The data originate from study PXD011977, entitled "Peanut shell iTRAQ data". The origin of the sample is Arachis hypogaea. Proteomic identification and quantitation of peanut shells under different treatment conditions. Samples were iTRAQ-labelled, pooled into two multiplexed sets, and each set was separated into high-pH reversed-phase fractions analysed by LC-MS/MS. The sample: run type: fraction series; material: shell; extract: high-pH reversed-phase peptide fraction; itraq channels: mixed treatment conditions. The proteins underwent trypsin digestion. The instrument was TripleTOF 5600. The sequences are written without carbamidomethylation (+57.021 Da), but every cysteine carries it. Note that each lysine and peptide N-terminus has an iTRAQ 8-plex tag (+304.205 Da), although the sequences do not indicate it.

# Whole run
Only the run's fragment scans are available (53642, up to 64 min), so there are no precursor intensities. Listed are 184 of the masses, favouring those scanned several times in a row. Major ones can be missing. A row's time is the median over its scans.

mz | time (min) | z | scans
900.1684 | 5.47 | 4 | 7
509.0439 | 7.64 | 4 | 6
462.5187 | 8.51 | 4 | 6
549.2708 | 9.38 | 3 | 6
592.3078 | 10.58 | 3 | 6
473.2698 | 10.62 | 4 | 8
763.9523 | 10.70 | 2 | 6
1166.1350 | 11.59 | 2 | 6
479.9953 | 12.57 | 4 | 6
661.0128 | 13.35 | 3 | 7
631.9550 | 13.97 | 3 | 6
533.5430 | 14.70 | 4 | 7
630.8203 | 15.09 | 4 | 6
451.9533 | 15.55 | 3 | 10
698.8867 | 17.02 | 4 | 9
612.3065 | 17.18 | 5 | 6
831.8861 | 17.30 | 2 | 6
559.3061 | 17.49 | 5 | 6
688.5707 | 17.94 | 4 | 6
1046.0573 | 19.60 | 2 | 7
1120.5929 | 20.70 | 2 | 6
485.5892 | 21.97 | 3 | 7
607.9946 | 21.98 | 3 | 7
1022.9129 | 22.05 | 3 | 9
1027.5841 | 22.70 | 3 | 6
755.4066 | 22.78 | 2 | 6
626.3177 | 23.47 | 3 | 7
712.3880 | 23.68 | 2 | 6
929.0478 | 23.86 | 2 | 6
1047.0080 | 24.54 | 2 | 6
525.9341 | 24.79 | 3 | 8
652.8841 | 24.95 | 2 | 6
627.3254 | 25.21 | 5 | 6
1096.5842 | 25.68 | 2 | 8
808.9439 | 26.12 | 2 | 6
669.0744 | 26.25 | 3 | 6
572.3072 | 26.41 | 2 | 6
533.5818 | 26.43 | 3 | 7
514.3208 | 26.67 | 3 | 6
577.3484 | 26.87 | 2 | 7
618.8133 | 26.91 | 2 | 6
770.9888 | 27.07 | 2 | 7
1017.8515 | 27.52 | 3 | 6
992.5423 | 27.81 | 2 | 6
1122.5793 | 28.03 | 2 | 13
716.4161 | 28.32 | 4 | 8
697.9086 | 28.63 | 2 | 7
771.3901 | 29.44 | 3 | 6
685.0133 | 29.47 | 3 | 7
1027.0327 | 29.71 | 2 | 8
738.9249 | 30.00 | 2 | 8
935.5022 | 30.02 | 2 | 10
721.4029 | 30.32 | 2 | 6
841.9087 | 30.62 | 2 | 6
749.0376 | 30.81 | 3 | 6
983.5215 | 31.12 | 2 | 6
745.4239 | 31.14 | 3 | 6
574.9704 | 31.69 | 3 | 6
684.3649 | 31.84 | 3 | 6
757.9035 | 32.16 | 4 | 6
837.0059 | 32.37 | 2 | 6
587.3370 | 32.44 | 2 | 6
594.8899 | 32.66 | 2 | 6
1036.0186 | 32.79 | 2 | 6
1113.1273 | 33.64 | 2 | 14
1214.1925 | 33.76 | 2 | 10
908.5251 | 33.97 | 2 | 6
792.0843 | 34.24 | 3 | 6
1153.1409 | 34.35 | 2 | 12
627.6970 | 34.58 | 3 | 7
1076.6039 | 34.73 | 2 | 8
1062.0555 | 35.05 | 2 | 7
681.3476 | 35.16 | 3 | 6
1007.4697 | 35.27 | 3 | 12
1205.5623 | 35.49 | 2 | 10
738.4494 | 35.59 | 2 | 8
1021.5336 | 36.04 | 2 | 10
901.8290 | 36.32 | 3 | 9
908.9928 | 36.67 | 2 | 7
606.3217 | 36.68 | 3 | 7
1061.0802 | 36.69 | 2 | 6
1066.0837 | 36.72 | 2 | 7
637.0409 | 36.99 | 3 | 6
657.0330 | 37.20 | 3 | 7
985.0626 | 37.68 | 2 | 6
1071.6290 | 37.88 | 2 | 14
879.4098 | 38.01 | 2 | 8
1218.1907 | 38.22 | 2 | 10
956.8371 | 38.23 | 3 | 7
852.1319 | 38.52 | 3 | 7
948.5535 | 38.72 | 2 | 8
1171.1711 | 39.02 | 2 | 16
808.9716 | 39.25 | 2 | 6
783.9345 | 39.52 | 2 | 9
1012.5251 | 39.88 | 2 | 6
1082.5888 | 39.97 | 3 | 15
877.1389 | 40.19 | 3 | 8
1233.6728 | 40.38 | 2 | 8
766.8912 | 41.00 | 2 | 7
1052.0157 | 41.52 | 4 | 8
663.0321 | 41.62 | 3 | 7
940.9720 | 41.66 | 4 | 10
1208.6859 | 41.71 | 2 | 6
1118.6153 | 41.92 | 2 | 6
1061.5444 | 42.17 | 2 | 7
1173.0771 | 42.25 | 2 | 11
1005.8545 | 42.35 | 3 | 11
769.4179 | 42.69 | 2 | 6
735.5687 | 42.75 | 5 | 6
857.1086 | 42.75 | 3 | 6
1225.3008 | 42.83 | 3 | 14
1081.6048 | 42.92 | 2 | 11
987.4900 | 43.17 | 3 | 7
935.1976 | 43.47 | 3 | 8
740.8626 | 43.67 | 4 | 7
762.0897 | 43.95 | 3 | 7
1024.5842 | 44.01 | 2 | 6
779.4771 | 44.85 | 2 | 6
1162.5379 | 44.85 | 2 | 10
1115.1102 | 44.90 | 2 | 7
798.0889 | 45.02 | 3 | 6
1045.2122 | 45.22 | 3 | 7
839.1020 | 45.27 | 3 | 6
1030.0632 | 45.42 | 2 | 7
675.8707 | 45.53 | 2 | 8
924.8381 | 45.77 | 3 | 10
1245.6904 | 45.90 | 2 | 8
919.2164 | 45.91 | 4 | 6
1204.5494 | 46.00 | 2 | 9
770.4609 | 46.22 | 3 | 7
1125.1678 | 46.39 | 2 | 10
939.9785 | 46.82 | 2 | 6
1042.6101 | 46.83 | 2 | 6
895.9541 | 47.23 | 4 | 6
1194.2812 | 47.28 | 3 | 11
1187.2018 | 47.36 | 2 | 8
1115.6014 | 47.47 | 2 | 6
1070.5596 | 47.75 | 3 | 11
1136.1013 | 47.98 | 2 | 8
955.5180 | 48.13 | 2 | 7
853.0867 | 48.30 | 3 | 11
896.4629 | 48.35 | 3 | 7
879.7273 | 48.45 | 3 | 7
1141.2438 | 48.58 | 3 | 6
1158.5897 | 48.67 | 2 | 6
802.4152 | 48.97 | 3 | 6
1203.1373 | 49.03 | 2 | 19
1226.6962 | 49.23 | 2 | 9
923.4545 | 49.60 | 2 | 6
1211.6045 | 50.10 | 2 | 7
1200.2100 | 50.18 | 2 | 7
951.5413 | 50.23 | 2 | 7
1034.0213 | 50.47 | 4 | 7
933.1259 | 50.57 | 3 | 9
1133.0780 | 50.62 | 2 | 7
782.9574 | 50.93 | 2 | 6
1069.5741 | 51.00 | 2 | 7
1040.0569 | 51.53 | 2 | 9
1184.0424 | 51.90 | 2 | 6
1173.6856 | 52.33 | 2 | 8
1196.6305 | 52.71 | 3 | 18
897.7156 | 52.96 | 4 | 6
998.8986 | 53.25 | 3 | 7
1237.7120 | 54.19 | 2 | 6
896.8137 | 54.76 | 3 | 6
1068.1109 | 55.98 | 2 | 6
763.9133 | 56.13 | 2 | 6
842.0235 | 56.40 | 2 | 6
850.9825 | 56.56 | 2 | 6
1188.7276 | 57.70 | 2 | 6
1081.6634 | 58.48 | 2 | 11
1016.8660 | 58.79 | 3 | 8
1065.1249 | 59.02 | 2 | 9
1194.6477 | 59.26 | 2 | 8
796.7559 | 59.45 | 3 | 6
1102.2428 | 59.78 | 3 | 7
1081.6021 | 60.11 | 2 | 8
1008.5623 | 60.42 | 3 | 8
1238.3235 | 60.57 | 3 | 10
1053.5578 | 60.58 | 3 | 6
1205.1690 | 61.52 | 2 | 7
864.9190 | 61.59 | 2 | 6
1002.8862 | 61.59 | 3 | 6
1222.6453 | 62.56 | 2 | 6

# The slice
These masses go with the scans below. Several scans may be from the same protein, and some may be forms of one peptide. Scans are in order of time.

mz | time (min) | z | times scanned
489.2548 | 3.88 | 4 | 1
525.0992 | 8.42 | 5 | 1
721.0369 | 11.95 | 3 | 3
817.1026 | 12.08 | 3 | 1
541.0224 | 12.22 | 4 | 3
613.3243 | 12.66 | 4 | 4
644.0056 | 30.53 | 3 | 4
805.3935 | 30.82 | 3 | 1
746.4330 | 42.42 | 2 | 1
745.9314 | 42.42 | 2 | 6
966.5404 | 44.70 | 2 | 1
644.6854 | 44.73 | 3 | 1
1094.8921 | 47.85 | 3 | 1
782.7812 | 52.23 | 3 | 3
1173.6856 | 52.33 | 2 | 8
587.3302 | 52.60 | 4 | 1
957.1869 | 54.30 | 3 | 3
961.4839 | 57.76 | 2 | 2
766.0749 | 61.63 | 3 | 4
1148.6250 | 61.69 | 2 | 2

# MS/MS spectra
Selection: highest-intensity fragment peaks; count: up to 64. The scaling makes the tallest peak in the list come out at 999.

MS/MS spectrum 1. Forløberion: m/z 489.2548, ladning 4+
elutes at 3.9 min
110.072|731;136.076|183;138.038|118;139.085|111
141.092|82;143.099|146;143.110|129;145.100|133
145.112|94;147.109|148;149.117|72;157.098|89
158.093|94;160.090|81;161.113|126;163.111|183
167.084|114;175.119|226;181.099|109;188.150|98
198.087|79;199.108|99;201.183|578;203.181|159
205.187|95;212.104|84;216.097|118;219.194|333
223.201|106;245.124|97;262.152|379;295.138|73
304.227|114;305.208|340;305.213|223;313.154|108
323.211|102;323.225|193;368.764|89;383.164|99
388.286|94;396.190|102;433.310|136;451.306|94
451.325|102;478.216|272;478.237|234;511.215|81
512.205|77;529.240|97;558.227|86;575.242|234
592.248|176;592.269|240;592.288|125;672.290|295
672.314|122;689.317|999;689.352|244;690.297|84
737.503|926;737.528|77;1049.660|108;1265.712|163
Putative peptide: KPTNTDPNSESR (99%)
Protein: Lipoxygenase (Ahy_B09g095305, A0A444XDE6)
Assigned peaks: {"y1": 175.119, "y2": 262.152, "y4": 478.216, "y5": 592.269, "y6": 689.317, "b1": 737.503, "b4": 1049.660, "b6": 1265.712, "y1-NH3": 158.093, "y2-NH3": 245.124, "y5-NH3": 575.242, "y6-NH3": 672.290, "tag ion": 305.213}

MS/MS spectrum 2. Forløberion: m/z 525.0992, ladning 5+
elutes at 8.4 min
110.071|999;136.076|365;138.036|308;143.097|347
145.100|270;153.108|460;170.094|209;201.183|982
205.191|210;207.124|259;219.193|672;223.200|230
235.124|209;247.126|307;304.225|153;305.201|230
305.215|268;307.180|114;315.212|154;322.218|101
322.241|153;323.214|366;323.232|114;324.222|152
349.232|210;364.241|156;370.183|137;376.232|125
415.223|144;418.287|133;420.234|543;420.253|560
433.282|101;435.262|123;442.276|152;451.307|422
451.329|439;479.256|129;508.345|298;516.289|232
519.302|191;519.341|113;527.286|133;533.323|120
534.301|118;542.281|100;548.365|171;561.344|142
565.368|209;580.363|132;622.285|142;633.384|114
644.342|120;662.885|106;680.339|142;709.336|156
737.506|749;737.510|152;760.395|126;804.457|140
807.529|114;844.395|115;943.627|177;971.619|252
Putative peptide: KPHVNIGTIGHVDHGK (90%)
Protein: Elongation factor Tu (Ahy_B03g068713, A0A445AB33)
Assigned peaks: {"y2": 508.345, "y7++": 527.286, "b1": 737.510, "b3": 971.619, "b6+++": 433.282, "a3": 943.627, "immonium H": 110.071}

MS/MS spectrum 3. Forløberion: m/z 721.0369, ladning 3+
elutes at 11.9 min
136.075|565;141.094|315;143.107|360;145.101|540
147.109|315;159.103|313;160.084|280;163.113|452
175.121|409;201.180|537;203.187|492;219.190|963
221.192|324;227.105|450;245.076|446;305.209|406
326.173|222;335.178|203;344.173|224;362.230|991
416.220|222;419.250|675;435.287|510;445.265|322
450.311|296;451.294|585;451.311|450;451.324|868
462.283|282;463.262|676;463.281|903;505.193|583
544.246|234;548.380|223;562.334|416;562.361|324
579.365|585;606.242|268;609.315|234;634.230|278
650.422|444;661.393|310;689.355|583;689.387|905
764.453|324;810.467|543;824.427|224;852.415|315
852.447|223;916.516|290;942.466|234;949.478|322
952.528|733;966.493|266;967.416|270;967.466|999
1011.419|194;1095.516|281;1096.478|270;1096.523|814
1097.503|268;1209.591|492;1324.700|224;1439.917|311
Putative peptide: GTPEYDELSTNAQK (99%)
Protein: Lipoxygenase (Ahy_B09g095305, A0A444XDE6)
Assigned peaks: {"y1": 451.324, "y2": 579.365, "y3": 650.422, "y4": 764.453, "y6": 952.528, "b1": 362.230, "b2": 463.281, "b4": 689.387, "b5": 852.447, "b6": 967.466, "b7": 1096.523, "b8": 1209.591, "y2-NH3": 562.361, "b2-H2O": 445.265, "a2": 435.287, "internal PEYD": 505.193, "internal PEYDE": 634.230, "immonium Y": 136.075}

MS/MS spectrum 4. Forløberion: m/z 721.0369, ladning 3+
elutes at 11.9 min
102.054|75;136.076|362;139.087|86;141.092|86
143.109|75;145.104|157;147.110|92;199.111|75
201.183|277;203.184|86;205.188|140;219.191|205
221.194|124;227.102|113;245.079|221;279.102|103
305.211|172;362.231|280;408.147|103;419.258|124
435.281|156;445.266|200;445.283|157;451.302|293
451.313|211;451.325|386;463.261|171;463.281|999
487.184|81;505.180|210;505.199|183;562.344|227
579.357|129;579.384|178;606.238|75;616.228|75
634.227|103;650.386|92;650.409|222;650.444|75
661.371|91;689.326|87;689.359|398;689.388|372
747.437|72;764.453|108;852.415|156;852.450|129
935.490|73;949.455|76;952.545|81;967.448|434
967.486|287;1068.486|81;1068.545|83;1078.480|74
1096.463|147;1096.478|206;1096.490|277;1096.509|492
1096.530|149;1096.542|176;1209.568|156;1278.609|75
Same precursor as scan 3 and at about the same time. Recurring here: scan 3's b4, b5, b6, b7, y1, y3, y4 and y6.
Putative peptide: GTPEYDELSTNAQK (99%)
Protein: Lipoxygenase (Ahy_B09g095305, A0A444XDE6)
Assigned peaks: {"y1": 451.313, "y2": 579.384, "y3": 650.409, "y4": 764.453, "y6": 952.545, "b1": 362.231, "b2": 463.281, "b4": 689.388, "b5": 852.450, "b6": 967.486, "b7": 1096.509, "y2-NH3": 562.344, "y4-NH3": 747.437, "b2-H2O": 445.266, "b6-H2O": 949.455, "b7-H2O": 1078.480, "b9-H2O": 1278.609, "a2": 435.281, "internal PE": 227.102, "internal DE": 245.079, "immonium E": 102.054, "immonium Y": 136.076, "tag ion": 305.211}

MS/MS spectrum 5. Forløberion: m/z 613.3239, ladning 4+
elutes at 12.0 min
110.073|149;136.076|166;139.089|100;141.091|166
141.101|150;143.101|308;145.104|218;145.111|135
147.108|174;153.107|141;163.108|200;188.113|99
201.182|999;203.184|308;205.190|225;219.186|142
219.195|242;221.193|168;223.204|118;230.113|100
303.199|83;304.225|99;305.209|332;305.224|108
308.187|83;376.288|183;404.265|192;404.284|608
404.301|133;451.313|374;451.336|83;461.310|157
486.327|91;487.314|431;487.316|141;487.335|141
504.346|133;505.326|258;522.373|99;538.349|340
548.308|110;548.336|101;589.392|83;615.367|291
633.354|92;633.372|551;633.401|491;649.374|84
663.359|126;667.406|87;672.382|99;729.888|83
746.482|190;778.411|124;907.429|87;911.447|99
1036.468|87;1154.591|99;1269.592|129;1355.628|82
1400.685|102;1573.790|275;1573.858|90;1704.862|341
Putative peptide: VTQIMN(deam)DKDEESK (65%) / VTQIMNDKDEESK picked at isotope +1 (30%)
Protein: Elongation factor Tu (Ahy_B03g068713, A0A445AB33)
Assigned peaks (best match): {"y1": 451.313, "y2": 538.349, "y3": 667.406, "y5": 911.447, "y6++": 672.382, "y7++": 729.888, "y8": 1573.790, "y9": 1704.862, "b1": 404.284, "b2": 505.326, "b4": 746.482, "y3-H2O": 649.374, "y4-H2O": 778.411, "b2-H2O": 487.316, "b3-H2O": 615.367, "a1": 376.288, "internal N(deam)DK": 663.359, "tag ion": 305.209}

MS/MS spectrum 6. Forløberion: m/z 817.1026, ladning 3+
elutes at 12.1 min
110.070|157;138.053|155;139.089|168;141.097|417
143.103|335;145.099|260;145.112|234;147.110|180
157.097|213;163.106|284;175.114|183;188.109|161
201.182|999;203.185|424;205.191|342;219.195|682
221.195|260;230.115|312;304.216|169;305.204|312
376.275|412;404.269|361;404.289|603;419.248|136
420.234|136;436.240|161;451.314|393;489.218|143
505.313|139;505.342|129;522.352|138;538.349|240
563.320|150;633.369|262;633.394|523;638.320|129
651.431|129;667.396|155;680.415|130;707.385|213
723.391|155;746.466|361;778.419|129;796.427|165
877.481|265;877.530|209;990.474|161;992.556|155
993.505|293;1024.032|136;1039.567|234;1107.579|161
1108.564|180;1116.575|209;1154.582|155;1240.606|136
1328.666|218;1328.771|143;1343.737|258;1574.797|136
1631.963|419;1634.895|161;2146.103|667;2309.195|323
Putative peptide: VTQIMNDKDEESK (99%)
Protein: Elongation factor Tu (Ahy_B03g068713, A0A445AB33)
Assigned peaks: {"y1": 451.314, "y2": 538.349, "y3": 667.396, "y4": 796.427, "y6": 1343.737, "b1": 404.289, "b3": 633.394, "b4": 746.466, "y4-H2O": 778.419}

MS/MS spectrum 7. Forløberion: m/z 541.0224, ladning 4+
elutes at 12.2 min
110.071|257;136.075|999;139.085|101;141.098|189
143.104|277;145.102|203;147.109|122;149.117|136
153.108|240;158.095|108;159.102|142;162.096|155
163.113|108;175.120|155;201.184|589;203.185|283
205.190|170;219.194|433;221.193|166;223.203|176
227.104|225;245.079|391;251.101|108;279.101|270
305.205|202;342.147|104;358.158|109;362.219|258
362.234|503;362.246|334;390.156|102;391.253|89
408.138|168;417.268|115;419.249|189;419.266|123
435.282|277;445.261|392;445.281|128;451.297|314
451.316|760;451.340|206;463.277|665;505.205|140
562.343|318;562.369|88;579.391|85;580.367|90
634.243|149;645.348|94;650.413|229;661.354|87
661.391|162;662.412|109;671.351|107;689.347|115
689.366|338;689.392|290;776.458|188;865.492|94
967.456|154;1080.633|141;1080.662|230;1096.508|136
The same neutral mass as scan 3, in a different charge state and at about the same time. The peaks in common include that scan's b1, b2, b6, b7, y1 and y3.
Putative peptide: GTPEYDELSTNAQK (99%)
Protein: Lipoxygenase (Ahy_B09g095305, A0A444XDE6)
Assigned peaks: {"y1": 451.316, "y3": 650.413, "y5": 865.492, "b1": 362.234, "b2": 463.277, "b4": 689.366, "b6": 967.456, "b7": 1096.508, "y2-NH3": 562.343, "b2-H2O": 445.261, "b4-H2O": 671.351, "a2": 435.282, "internal DEL": 358.158, "internal EYD": 408.138, "immonium Y": 136.075}

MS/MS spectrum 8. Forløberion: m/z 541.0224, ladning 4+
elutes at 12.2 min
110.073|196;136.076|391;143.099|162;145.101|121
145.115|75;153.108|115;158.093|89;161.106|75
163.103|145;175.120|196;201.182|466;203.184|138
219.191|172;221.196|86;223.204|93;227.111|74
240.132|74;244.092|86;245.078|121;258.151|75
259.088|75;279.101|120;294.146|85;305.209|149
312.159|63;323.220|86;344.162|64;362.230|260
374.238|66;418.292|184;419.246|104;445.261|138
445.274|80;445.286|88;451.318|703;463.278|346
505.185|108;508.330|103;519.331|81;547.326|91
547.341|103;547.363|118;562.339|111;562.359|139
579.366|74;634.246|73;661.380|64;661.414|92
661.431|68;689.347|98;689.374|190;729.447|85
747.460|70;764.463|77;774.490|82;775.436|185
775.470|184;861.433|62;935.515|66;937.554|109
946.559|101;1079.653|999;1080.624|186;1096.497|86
Same precursor as scan 7 and at about the same time. The peaks in common include scan 7's b1, b2, b4, b7 and y1.
Putative peptide: GTPEYDELSTNAQK (99%)
Protein: Lipoxygenase (Ahy_B09g095305, A0A444XDE6)
Assigned peaks: {"y1": 451.318, "y2": 579.366, "y4": 764.463, "b1": 362.230, "b2": 463.278, "b4": 689.374, "b7": 1096.497, "y2-NH3": 562.359, "y6-NH3": 935.515, "b2-H2O": 445.274, "a4": 661.380, "internal PEYD": 505.185, "immonium Y": 136.076, "tag ion": 305.209}

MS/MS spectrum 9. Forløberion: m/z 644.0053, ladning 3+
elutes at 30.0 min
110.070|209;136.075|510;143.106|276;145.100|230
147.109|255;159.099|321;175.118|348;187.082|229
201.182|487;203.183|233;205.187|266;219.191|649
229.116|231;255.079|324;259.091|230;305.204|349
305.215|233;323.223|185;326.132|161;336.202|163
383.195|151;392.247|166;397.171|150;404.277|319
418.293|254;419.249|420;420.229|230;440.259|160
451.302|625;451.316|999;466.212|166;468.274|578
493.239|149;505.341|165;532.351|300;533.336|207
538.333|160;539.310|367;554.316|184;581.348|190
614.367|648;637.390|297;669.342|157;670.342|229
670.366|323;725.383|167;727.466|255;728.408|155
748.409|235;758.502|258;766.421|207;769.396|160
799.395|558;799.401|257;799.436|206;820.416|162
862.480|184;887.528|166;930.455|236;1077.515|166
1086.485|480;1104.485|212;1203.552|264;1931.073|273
Putative peptide: YAMEMSSVIYK (99%)
Protein: Lipoxygenase (Ahy_B09g095305, A0A444XDE6)
Assigned peaks: {"y1": 451.316, "y2": 614.367, "y3": 727.466, "b1": 468.274, "b2": 539.310, "b3": 670.342, "b4": 799.395, "b7": 1104.485, "b8": 1203.552, "b7-H2O": 1086.485, "immonium Y": 136.075}

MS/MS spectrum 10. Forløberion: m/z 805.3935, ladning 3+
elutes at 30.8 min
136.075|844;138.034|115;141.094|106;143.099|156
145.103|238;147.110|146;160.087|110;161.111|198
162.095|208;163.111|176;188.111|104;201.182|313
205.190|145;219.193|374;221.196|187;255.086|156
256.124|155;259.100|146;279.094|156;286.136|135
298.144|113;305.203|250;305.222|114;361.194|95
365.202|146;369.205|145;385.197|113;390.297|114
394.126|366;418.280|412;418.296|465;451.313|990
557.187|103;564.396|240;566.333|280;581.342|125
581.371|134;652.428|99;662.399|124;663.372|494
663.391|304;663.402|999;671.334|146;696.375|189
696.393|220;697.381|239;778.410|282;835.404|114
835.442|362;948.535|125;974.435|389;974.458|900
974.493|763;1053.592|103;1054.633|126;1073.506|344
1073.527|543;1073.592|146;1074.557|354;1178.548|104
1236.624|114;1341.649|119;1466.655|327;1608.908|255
Putative peptide: IYDYDVYN(deam)DLGDPDK (95%)
Protein: Lipoxygenase (Ahy_B09g095305, A0A444XDE6)
Assigned peaks: {"y1": 451.313, "y3": 663.402, "y4": 778.410, "y5": 835.442, "y6": 948.535, "y9": 1341.649, "y9++": 671.334, "b1": 418.296, "b2": 581.371, "b3": 696.393, "b5": 974.493, "b6": 1073.527, "b7": 1236.624, "b9": 1466.655, "a1": 390.297, "internal DYD": 394.126, "internal YDYD": 557.187, "immonium Y": 136.075}

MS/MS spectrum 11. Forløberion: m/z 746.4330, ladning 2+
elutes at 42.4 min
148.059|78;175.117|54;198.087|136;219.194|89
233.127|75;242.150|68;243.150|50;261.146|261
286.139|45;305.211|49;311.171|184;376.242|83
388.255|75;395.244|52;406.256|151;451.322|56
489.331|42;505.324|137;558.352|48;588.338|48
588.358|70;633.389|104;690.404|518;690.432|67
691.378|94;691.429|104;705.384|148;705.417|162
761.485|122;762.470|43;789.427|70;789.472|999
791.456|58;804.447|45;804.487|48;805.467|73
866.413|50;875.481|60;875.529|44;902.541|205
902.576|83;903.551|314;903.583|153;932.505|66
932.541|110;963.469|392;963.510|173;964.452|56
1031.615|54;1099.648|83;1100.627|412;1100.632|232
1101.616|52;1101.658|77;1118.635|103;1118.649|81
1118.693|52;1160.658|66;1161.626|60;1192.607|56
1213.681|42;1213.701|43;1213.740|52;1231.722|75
Putative peptide: TVGAGVIQ(deam)SIIE (85%)
Protein: Elongation factor Tu (Ahy_B03g068713, A0A445AB33)
Assigned peaks: {"y1": 148.059, "y2": 261.146, "b1": 406.256, "b2": 505.324, "b4": 633.389, "b5": 690.404, "b6": 789.472, "b7": 902.576, "b8": 1031.615, "b9": 1118.635, "b10": 1231.722, "b9-H2O": 1100.627, "b9-NH3": 1101.616, "b10-H2O": 1213.701, "a6": 761.485, "tag ion": 305.211}

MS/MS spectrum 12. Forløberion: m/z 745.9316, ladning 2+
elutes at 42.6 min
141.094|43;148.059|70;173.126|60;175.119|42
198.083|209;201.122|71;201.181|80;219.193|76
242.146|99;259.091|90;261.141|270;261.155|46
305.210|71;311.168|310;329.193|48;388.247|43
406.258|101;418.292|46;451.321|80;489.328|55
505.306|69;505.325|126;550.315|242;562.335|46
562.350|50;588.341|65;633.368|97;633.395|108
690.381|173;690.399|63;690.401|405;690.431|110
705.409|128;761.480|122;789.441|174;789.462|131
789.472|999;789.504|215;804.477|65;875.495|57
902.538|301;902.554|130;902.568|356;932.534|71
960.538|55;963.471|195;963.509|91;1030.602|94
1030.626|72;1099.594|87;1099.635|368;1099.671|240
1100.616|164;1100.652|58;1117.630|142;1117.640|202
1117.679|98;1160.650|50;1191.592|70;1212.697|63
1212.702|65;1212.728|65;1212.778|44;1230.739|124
Against scan 11, the neutral mass is about 1.00 Da lighter. The peaks in common include scan 11's b1, b2, b4, b5, b6, b7, y1 and y2. Moved by the same mass: that scan's b8 to 1030.626, b9 to 1117.640, b10 to 1230.739.
Putative peptide: TVGAGVIQSIIE (99%)
Protein: Elongation factor Tu (Ahy_B03g068713, A0A445AB33)
Assigned peaks: {"y1": 148.059, "y2": 261.141, "b1": 406.258, "b2": 505.325, "b3": 562.350, "b4": 633.395, "b5": 690.401, "b6": 789.472, "b7": 902.568, "b8": 1030.626, "b9": 1117.640, "b10": 1230.739, "b9-H2O": 1099.635, "b9-NH3": 1100.616, "b10-H2O": 1212.728, "a6": 761.480, "internal SI-CO": 173.126, "internal SI": 201.122, "internal IQ": 242.146, "tag ion": 305.210}

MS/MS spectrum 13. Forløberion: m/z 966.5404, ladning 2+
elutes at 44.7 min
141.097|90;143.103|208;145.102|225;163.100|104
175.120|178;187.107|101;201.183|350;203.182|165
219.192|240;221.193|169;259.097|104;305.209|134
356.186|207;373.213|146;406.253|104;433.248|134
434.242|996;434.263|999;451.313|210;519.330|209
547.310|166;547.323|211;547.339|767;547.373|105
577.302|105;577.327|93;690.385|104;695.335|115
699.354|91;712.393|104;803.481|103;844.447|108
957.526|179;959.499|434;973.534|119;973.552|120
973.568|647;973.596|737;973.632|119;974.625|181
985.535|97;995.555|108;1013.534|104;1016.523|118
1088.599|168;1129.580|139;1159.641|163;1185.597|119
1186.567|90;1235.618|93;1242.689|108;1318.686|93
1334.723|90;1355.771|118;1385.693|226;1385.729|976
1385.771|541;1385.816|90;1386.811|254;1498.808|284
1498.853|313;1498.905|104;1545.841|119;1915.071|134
Putative peptide: ELPEADGLLLGFPTR (99%)
Protein: NAD(P)H dehydrogenase (quinone) (Ahy_A02g005799, A0A445DRP4)
Assigned peaks: {"y1": 175.120, "y3": 373.213, "y5": 577.302, "y6": 690.385, "y7": 803.481, "y9": 973.596, "y10": 1088.599, "y11": 1159.641, "y13": 1385.729, "y14": 1498.808, "b1": 434.263, "b2": 547.339, "b6": 959.499, "b7": 1016.523, "b9": 1242.689, "b10": 1355.771, "y3-NH3": 356.186, "a1": 406.253, "prec-H2O++": 957.526}

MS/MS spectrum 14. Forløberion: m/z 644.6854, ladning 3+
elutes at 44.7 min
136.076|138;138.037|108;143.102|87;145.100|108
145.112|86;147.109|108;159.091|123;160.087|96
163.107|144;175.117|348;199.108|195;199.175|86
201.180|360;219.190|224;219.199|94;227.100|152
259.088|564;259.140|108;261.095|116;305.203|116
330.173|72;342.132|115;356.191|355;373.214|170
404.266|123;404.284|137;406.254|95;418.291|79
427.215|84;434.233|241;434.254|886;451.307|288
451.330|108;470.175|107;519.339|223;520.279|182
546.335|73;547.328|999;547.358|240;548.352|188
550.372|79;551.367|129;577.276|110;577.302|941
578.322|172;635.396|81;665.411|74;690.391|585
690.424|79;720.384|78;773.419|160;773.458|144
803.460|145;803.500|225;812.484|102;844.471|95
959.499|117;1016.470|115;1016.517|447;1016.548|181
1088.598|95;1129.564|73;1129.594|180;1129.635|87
The same neutral mass as scan 13, at another charge and at about the same time. The peaks in common include scan 13's b2, b6, b7, y1, y3, y5, y6 and y10.
Putative peptide: ELPEADGLLLGFPTR (99%)
Protein: NAD(P)H dehydrogenase (quinone) (Ahy_A02g005799, A0A445DRP4)
Assigned peaks: {"y1": 175.117, "y3": 373.214, "y4": 520.279, "y5": 577.302, "y6": 690.391, "y7": 803.460, "y10": 1088.598, "b1": 434.254, "b2": 547.328, "b4": 773.419, "b5": 844.471, "b6": 959.499, "b7": 1016.517, "b8": 1129.594, "y2-NH3": 259.140, "y3-NH3": 356.191, "a1": 406.254, "a2": 519.339}

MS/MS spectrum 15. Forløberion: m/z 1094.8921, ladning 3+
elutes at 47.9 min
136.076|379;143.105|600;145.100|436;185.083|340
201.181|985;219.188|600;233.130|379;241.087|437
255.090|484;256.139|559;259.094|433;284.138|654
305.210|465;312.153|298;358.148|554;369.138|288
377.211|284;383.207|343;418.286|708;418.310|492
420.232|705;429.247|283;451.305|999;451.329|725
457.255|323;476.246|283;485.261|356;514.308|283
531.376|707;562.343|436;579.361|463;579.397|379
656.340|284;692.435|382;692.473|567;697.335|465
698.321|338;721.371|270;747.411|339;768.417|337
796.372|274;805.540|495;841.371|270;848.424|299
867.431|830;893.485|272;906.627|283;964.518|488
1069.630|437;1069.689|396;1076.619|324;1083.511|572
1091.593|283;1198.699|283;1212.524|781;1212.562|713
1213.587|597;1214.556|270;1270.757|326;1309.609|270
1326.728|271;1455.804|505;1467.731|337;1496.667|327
Putative peptide: N(deam)MITGAAQMDGAILVVSGADGPMPQTK (35%) / MEDVYYSALICQQRDEELRQK (5%)
Protein: Elongation factor Tu (Ahy_B03g068713, A0A445AB33), if the peptide is right
Assigned peaks (best match): {"b1": 420.232, "b6": 893.485, "b7": 964.518, "b4-H2O": 747.411, "tag ion": 305.210}

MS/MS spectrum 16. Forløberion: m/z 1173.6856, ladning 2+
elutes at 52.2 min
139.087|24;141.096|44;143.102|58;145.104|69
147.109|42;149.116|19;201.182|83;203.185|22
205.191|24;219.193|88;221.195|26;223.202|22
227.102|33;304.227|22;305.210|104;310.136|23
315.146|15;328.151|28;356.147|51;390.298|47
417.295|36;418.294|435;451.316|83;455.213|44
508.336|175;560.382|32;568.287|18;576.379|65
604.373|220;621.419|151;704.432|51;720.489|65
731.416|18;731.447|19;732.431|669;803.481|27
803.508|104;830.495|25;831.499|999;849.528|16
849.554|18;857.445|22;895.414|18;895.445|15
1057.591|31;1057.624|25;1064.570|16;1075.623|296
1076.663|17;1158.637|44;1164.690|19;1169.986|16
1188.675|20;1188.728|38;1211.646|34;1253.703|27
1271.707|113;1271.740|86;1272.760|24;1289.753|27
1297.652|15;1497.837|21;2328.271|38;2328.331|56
Putative peptide: LWQVPETLPEEVLGK (99%)
Protein: NAD(P)H dehydrogenase (quinone) (Ahy_A02g005799, A0A445DRP4)
Assigned peaks: {"y1": 451.316, "y2": 508.336, "y3": 621.419, "y4": 720.489, "y5": 849.528, "y7": 1075.623, "y9": 1289.753, "b1": 418.294, "b2": 604.373, "b3": 732.431, "b4": 831.499, "b6": 1057.591, "b7": 1158.637, "y9-H2O": 1271.740, "b8-H2O": 1253.703, "a1": 390.298, "a2": 576.379, "a3": 704.432, "a4": 803.508, "internal PE": 227.102, "internal PET-H2O": 310.136, "internal WQ": 315.146, "internal PET": 328.151, "internal PEEV": 455.213, "tag ion": 305.210}

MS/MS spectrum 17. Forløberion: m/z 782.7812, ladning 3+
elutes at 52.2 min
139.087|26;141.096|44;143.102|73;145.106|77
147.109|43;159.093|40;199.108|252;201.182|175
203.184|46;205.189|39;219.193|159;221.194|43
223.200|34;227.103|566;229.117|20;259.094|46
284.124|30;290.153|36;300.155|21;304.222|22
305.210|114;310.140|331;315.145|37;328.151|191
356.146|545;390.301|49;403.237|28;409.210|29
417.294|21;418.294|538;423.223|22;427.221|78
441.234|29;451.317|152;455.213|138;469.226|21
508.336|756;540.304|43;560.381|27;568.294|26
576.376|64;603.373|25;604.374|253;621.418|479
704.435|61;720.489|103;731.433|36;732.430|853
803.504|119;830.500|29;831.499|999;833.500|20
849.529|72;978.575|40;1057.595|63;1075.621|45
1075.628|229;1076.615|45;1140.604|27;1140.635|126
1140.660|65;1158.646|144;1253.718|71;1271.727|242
The same neutral mass as scan 16, at another charge and at about the same time. Shared peaks include scan 16's b6, b7, y1, y2, y3, y4, y5 and y7.
Putative peptide: LWQVPETLPEEVLGK (99%)
Protein: NAD(P)H dehydrogenase (quinone) (Ahy_A02g005799, A0A445DRP4)
Assigned peaks: {"y1": 451.317, "y2": 508.336, "y3": 621.418, "y4": 720.489, "y5": 849.529, "y6": 978.575, "y7": 1075.628, "b1": 418.294, "b2": 604.374, "b3": 732.430, "b4": 831.499, "b6": 1057.595, "b7": 1158.646, "b8": 1271.727, "b7-H2O": 1140.635, "b8-H2O": 1253.718, "a1": 390.301, "a2": 576.376, "a3": 704.435, "a4": 803.504, "internal PE-CO": 199.108, "internal PE": 227.103, "internal EV": 229.117, "internal EE": 259.094, "internal PET-H2O": 310.140, "internal WQ": 315.145, "internal PET": 328.151, "internal PEE": 356.146, "internal VPET": 427.221, "internal PETL": 441.234, "internal PEEV": 455.213, "internal LPEE": 469.226, "internal PEEVL": 568.294, "immonium W": 159.093, "tag ion": 305.210}

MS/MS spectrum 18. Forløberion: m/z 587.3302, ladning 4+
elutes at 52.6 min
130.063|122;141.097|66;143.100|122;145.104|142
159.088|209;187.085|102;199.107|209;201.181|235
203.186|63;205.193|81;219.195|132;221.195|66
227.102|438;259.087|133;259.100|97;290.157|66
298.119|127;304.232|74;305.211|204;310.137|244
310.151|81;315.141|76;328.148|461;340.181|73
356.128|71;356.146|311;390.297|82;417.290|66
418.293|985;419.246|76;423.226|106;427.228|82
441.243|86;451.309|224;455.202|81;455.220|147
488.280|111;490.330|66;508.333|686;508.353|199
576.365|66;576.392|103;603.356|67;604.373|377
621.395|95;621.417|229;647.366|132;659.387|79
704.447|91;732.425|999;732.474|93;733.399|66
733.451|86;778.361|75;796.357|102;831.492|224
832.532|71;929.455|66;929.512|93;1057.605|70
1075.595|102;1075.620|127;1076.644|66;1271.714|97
The same neutral mass as scan 17, in a different charge state and at about the same time. Shared peaks include that scan's b3, b4, b6, b8, y1, y2, y3 and y7.
Putative peptide: LWQVPETLPEEVLGK (99%)
Protein: NAD(P)H dehydrogenase (quinone) (Ahy_A02g005799, A0A445DRP4)
Assigned peaks: {"y1": 451.309, "y2": 508.333, "y3": 621.417, "y7": 1075.620, "b1": 418.293, "b2": 604.373, "b3": 732.425, "b4": 831.492, "b6": 1057.605, "b8": 1271.714, "a1": 390.297, "a2": 576.365, "internal PET-H2O": 310.137, "internal PET": 328.148, "internal LPE": 340.181, "immonium W": 159.088, "tag ion": 305.211}

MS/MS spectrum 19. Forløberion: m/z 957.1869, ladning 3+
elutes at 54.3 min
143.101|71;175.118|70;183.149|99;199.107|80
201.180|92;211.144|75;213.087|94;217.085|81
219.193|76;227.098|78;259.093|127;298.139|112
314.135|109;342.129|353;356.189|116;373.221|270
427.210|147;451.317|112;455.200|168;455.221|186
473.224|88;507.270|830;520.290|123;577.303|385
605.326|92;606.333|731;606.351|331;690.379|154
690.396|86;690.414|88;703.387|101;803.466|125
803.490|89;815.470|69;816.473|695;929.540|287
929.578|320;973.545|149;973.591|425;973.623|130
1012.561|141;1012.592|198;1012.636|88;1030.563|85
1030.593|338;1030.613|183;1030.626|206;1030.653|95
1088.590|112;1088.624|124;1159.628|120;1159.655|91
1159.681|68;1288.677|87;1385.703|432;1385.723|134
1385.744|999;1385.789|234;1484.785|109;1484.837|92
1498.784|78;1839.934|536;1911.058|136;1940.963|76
Against scan 13, this peptide measures about 937.47 Da heavier. Shared peaks include that scan's y3, y5, y6, y7, y9, y10, y11 and y13. Shifted by that mass: that scan's b2 to 1484.837 (b11 here).
Putative peptide: SDVPIITPN(deam)ELPEADGLLLGFPTR (60%) / SDVPIITPNELPEADGLLLGFPTR picked at isotope +1 (35%)
Protein: NAD(P)H dehydrogenase (quinone) (Ahy_A02g005799, A0A445DRP4)
Assigned peaks (best match): {"y1": 175.118, "y3": 373.221, "y4": 520.290, "y5": 577.303, "y6": 690.396, "y7": 803.466, "y9": 973.591, "y10": 1088.624, "y11": 1159.655, "y12": 1288.677, "y13": 1385.744, "y17": 1839.934, "y18": 1940.963, "b2": 507.270, "b3": 606.333, "b4": 703.387, "b5": 816.473, "b6": 929.578, "b7": 1030.613, "b11": 1484.837, "y3-NH3": 356.189, "b7-H2O": 1012.592, "internal PI-CO": 183.149, "internal TP": 199.107, "internal PI": 211.144, "internal PN(deam)": 213.087, "internal PEA": 298.139, "internal TPN(deam)": 314.135, "internal PN(deam)E": 342.129}

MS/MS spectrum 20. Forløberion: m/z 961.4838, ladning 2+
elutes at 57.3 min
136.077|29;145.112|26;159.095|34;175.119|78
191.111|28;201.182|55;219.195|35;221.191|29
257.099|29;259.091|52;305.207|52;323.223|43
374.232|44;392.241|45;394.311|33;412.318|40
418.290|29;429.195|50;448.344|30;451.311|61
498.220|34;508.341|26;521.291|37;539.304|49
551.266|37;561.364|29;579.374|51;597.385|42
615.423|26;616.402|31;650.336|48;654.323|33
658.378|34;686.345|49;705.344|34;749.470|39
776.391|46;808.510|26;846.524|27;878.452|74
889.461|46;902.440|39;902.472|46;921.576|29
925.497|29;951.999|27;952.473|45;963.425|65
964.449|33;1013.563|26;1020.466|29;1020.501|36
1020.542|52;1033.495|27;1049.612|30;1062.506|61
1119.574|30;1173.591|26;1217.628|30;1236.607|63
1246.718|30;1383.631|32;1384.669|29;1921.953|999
Putative peptide: SFFTDMLATLSNDR (99%)
Protein: Beta-glucosidase (Ahy_B08g091286, A0A444Y206)
Assigned peaks: {"y1": 175.119, "y6": 705.344, "y7": 776.391, "y8": 889.461, "y9": 1020.501, "y11": 1236.607, "y12": 1383.631, "b1": 392.241, "b2": 539.304, "b5": 902.472, "b6": 1033.495, "b8": 1217.628, "a3": 658.378, "prec-H2O++": 952.473, "prec": 1921.953}

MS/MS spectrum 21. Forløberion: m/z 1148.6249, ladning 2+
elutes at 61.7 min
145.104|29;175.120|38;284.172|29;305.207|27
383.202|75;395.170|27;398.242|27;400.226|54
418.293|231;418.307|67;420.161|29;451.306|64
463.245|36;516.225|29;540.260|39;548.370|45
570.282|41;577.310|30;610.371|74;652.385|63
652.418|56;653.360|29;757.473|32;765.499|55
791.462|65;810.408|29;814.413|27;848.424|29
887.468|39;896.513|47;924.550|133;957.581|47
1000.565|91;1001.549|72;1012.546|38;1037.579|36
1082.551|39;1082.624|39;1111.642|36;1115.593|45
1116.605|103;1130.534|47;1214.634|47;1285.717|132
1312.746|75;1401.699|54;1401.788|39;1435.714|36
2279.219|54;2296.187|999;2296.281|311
Putative peptide: IYALMDAVDNYIPIPQR (99%)
Protein: a variant or close relative of Elongation factor Tu (Ahy_B03g068713, A0A445AB33)
Assigned peaks: {"y1": 175.120, "y3": 400.226, "y5": 610.371, "y8": 1000.565, "y9": 1115.593, "y10": 1214.634, "b1": 418.293, "b3": 652.385, "b5": 896.513, "y3-NH3": 383.202, "y14-NH3++": 814.413}

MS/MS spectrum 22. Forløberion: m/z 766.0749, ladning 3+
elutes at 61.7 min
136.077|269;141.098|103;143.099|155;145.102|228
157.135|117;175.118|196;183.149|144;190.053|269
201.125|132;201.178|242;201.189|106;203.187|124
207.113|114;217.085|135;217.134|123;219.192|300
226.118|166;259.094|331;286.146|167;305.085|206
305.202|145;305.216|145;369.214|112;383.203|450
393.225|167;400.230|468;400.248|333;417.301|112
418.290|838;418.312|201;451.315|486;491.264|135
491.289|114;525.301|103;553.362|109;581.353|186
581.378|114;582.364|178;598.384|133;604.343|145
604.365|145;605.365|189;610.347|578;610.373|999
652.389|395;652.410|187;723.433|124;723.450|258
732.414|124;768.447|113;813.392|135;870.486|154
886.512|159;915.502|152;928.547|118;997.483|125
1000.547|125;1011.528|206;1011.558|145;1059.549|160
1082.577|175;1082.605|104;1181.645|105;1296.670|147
The same neutral mass as scan 21, at another charge and at about the same time. Recurring here: that scan's b1, b3, y1, y3, y5 and y8.
Putative peptide: IYALMDAVDNYIPIPQR (99%)
Protein: a variant or close relative of Elongation factor Tu (Ahy_B03g068713, A0A445AB33)
Assigned peaks: {"y1": 175.118, "y3": 400.230, "y5": 610.373, "y6": 723.450, "y7": 886.512, "y8": 1000.547, "b1": 418.290, "b2": 581.353, "b3": 652.389, "b6": 1011.558, "b7": 1082.577, "b8": 1181.645, "b9": 1296.670, "y2-NH3": 286.146, "y3-NH3": 383.203, "a2": 553.362, "immonium Y": 136.077}

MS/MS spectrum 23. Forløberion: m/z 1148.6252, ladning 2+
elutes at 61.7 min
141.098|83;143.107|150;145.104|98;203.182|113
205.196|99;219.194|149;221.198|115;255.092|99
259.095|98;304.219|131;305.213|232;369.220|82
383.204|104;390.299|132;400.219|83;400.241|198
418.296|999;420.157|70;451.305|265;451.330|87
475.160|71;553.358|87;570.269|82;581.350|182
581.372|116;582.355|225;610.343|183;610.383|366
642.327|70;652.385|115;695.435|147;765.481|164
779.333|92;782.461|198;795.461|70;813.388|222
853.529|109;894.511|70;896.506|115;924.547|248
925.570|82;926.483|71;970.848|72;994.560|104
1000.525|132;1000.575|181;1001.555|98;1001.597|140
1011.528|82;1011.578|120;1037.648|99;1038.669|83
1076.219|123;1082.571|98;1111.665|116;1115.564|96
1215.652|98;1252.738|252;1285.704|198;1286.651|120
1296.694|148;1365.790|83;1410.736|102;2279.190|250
Same precursor as scan 21 and at about the same time. Recurring here: scan 21's b1, b3, b5 and y8.
Putative peptide: IYALMDAVDNYIPIPQR (99%)
Protein: a variant or close relative of Elongation factor Tu (Ahy_B03g068713, A0A445AB33)
Assigned peaks: {"y8": 1000.575, "y9": 1115.564, "y11": 1285.704, "b1": 418.296, "b2": 581.350, "b3": 652.385, "b4": 765.481, "b5": 896.506, "b7": 1082.571, "b9": 1296.694, "b10": 1410.736, "y3-NH3": 383.204, "a1": 390.299, "a2": 553.358, "tag ion": 305.213}

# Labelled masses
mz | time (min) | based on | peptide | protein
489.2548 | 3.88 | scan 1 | KPTNTDPNSESR | Lipoxygenase (A0A444XDE6)
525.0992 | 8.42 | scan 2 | KPHVNIGTIGHVDHGK | Elongation factor Tu (A0A445AB33)
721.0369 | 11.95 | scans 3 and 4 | GTPEYDELSTNAQK | Lipoxygenase (A0A444XDE6)
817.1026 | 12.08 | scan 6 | VTQIMNDKDEESK | Elongation factor Tu (A0A445AB33)
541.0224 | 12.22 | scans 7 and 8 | GTPEYDELSTNAQK | Lipoxygenase (A0A444XDE6)
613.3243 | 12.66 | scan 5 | VTQIMN(deam)DKDEESK (uncertain) | Elongation factor Tu (A0A445AB33)
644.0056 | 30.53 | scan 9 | YAMEMSSVIYK | Lipoxygenase (A0A444XDE6)
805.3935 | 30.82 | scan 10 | IYDYDVYN(deam)DLGDPDK | Lipoxygenase (A0A444XDE6)
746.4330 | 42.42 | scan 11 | TVGAGVIQ(deam)SIIE | Elongation factor Tu (A0A445AB33)
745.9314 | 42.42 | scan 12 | TVGAGVIQSIIE | Elongation factor Tu (A0A445AB33)
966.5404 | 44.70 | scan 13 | ELPEADGLLLGFPTR | NAD(P)H dehydrogenase (quinone) (A0A445DRP4)
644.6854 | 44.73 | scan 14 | ELPEADGLLLGFPTR | NAD(P)H dehydrogenase (quinone) (A0A445DRP4)
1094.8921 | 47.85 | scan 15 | N(deam)MITGAAQMDGAILVVSGADGPMPQTK (only a guess) | Elongation factor Tu (A0A445AB33), if the peptide is right
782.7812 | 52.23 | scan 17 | LWQVPETLPEEVLGK | NAD(P)H dehydrogenase (quinone) (A0A445DRP4)
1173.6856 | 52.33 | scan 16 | LWQVPETLPEEVLGK | NAD(P)H dehydrogenase (quinone) (A0A445DRP4)
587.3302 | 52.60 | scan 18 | LWQVPETLPEEVLGK | NAD(P)H dehydrogenase (quinone) (A0A445DRP4)
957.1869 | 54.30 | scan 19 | SDVPIITPN(deam)ELPEADGLLLGFPTR (uncertain) | NAD(P)H dehydrogenase (quinone) (A0A445DRP4)
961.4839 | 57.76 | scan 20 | SFFTDMLATLSNDR | Beta-glucosidase (A0A444Y206)
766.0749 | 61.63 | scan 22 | IYALMDAVDNYIPIPQR | a variant or close relative of Elongation factor Tu (A0A445AB33)
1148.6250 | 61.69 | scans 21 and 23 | IYALMDAVDNYIPIPQR | a variant or close relative of Elongation factor Tu (A0A445AB33)

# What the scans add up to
- Scans 1, 3, 4, 7, 8, 9 and 10: 4 peptides of Lipoxygenase (Ahy_B09g095305, A0A444XDE6). These scans cover residues 198-212, 238-249, 578-588 and 735-748 of its 855 residues.
- Scans 2, 5, 6, 11, 12, 21, 22 and 23: 4 peptides of Elongation factor Tu (Ahy_B03g068713, A0A445AB33) or of its close relatives. Scan 15 may belong here too.
- Scans 13, 14, 16, 17, 18 and 19: 3 peptides of NAD(P)H dehydrogenase (quinone) (Ahy_A02g005799, A0A445DRP4). These scans cover residues 38-52 and 59-82 of its 204 residues.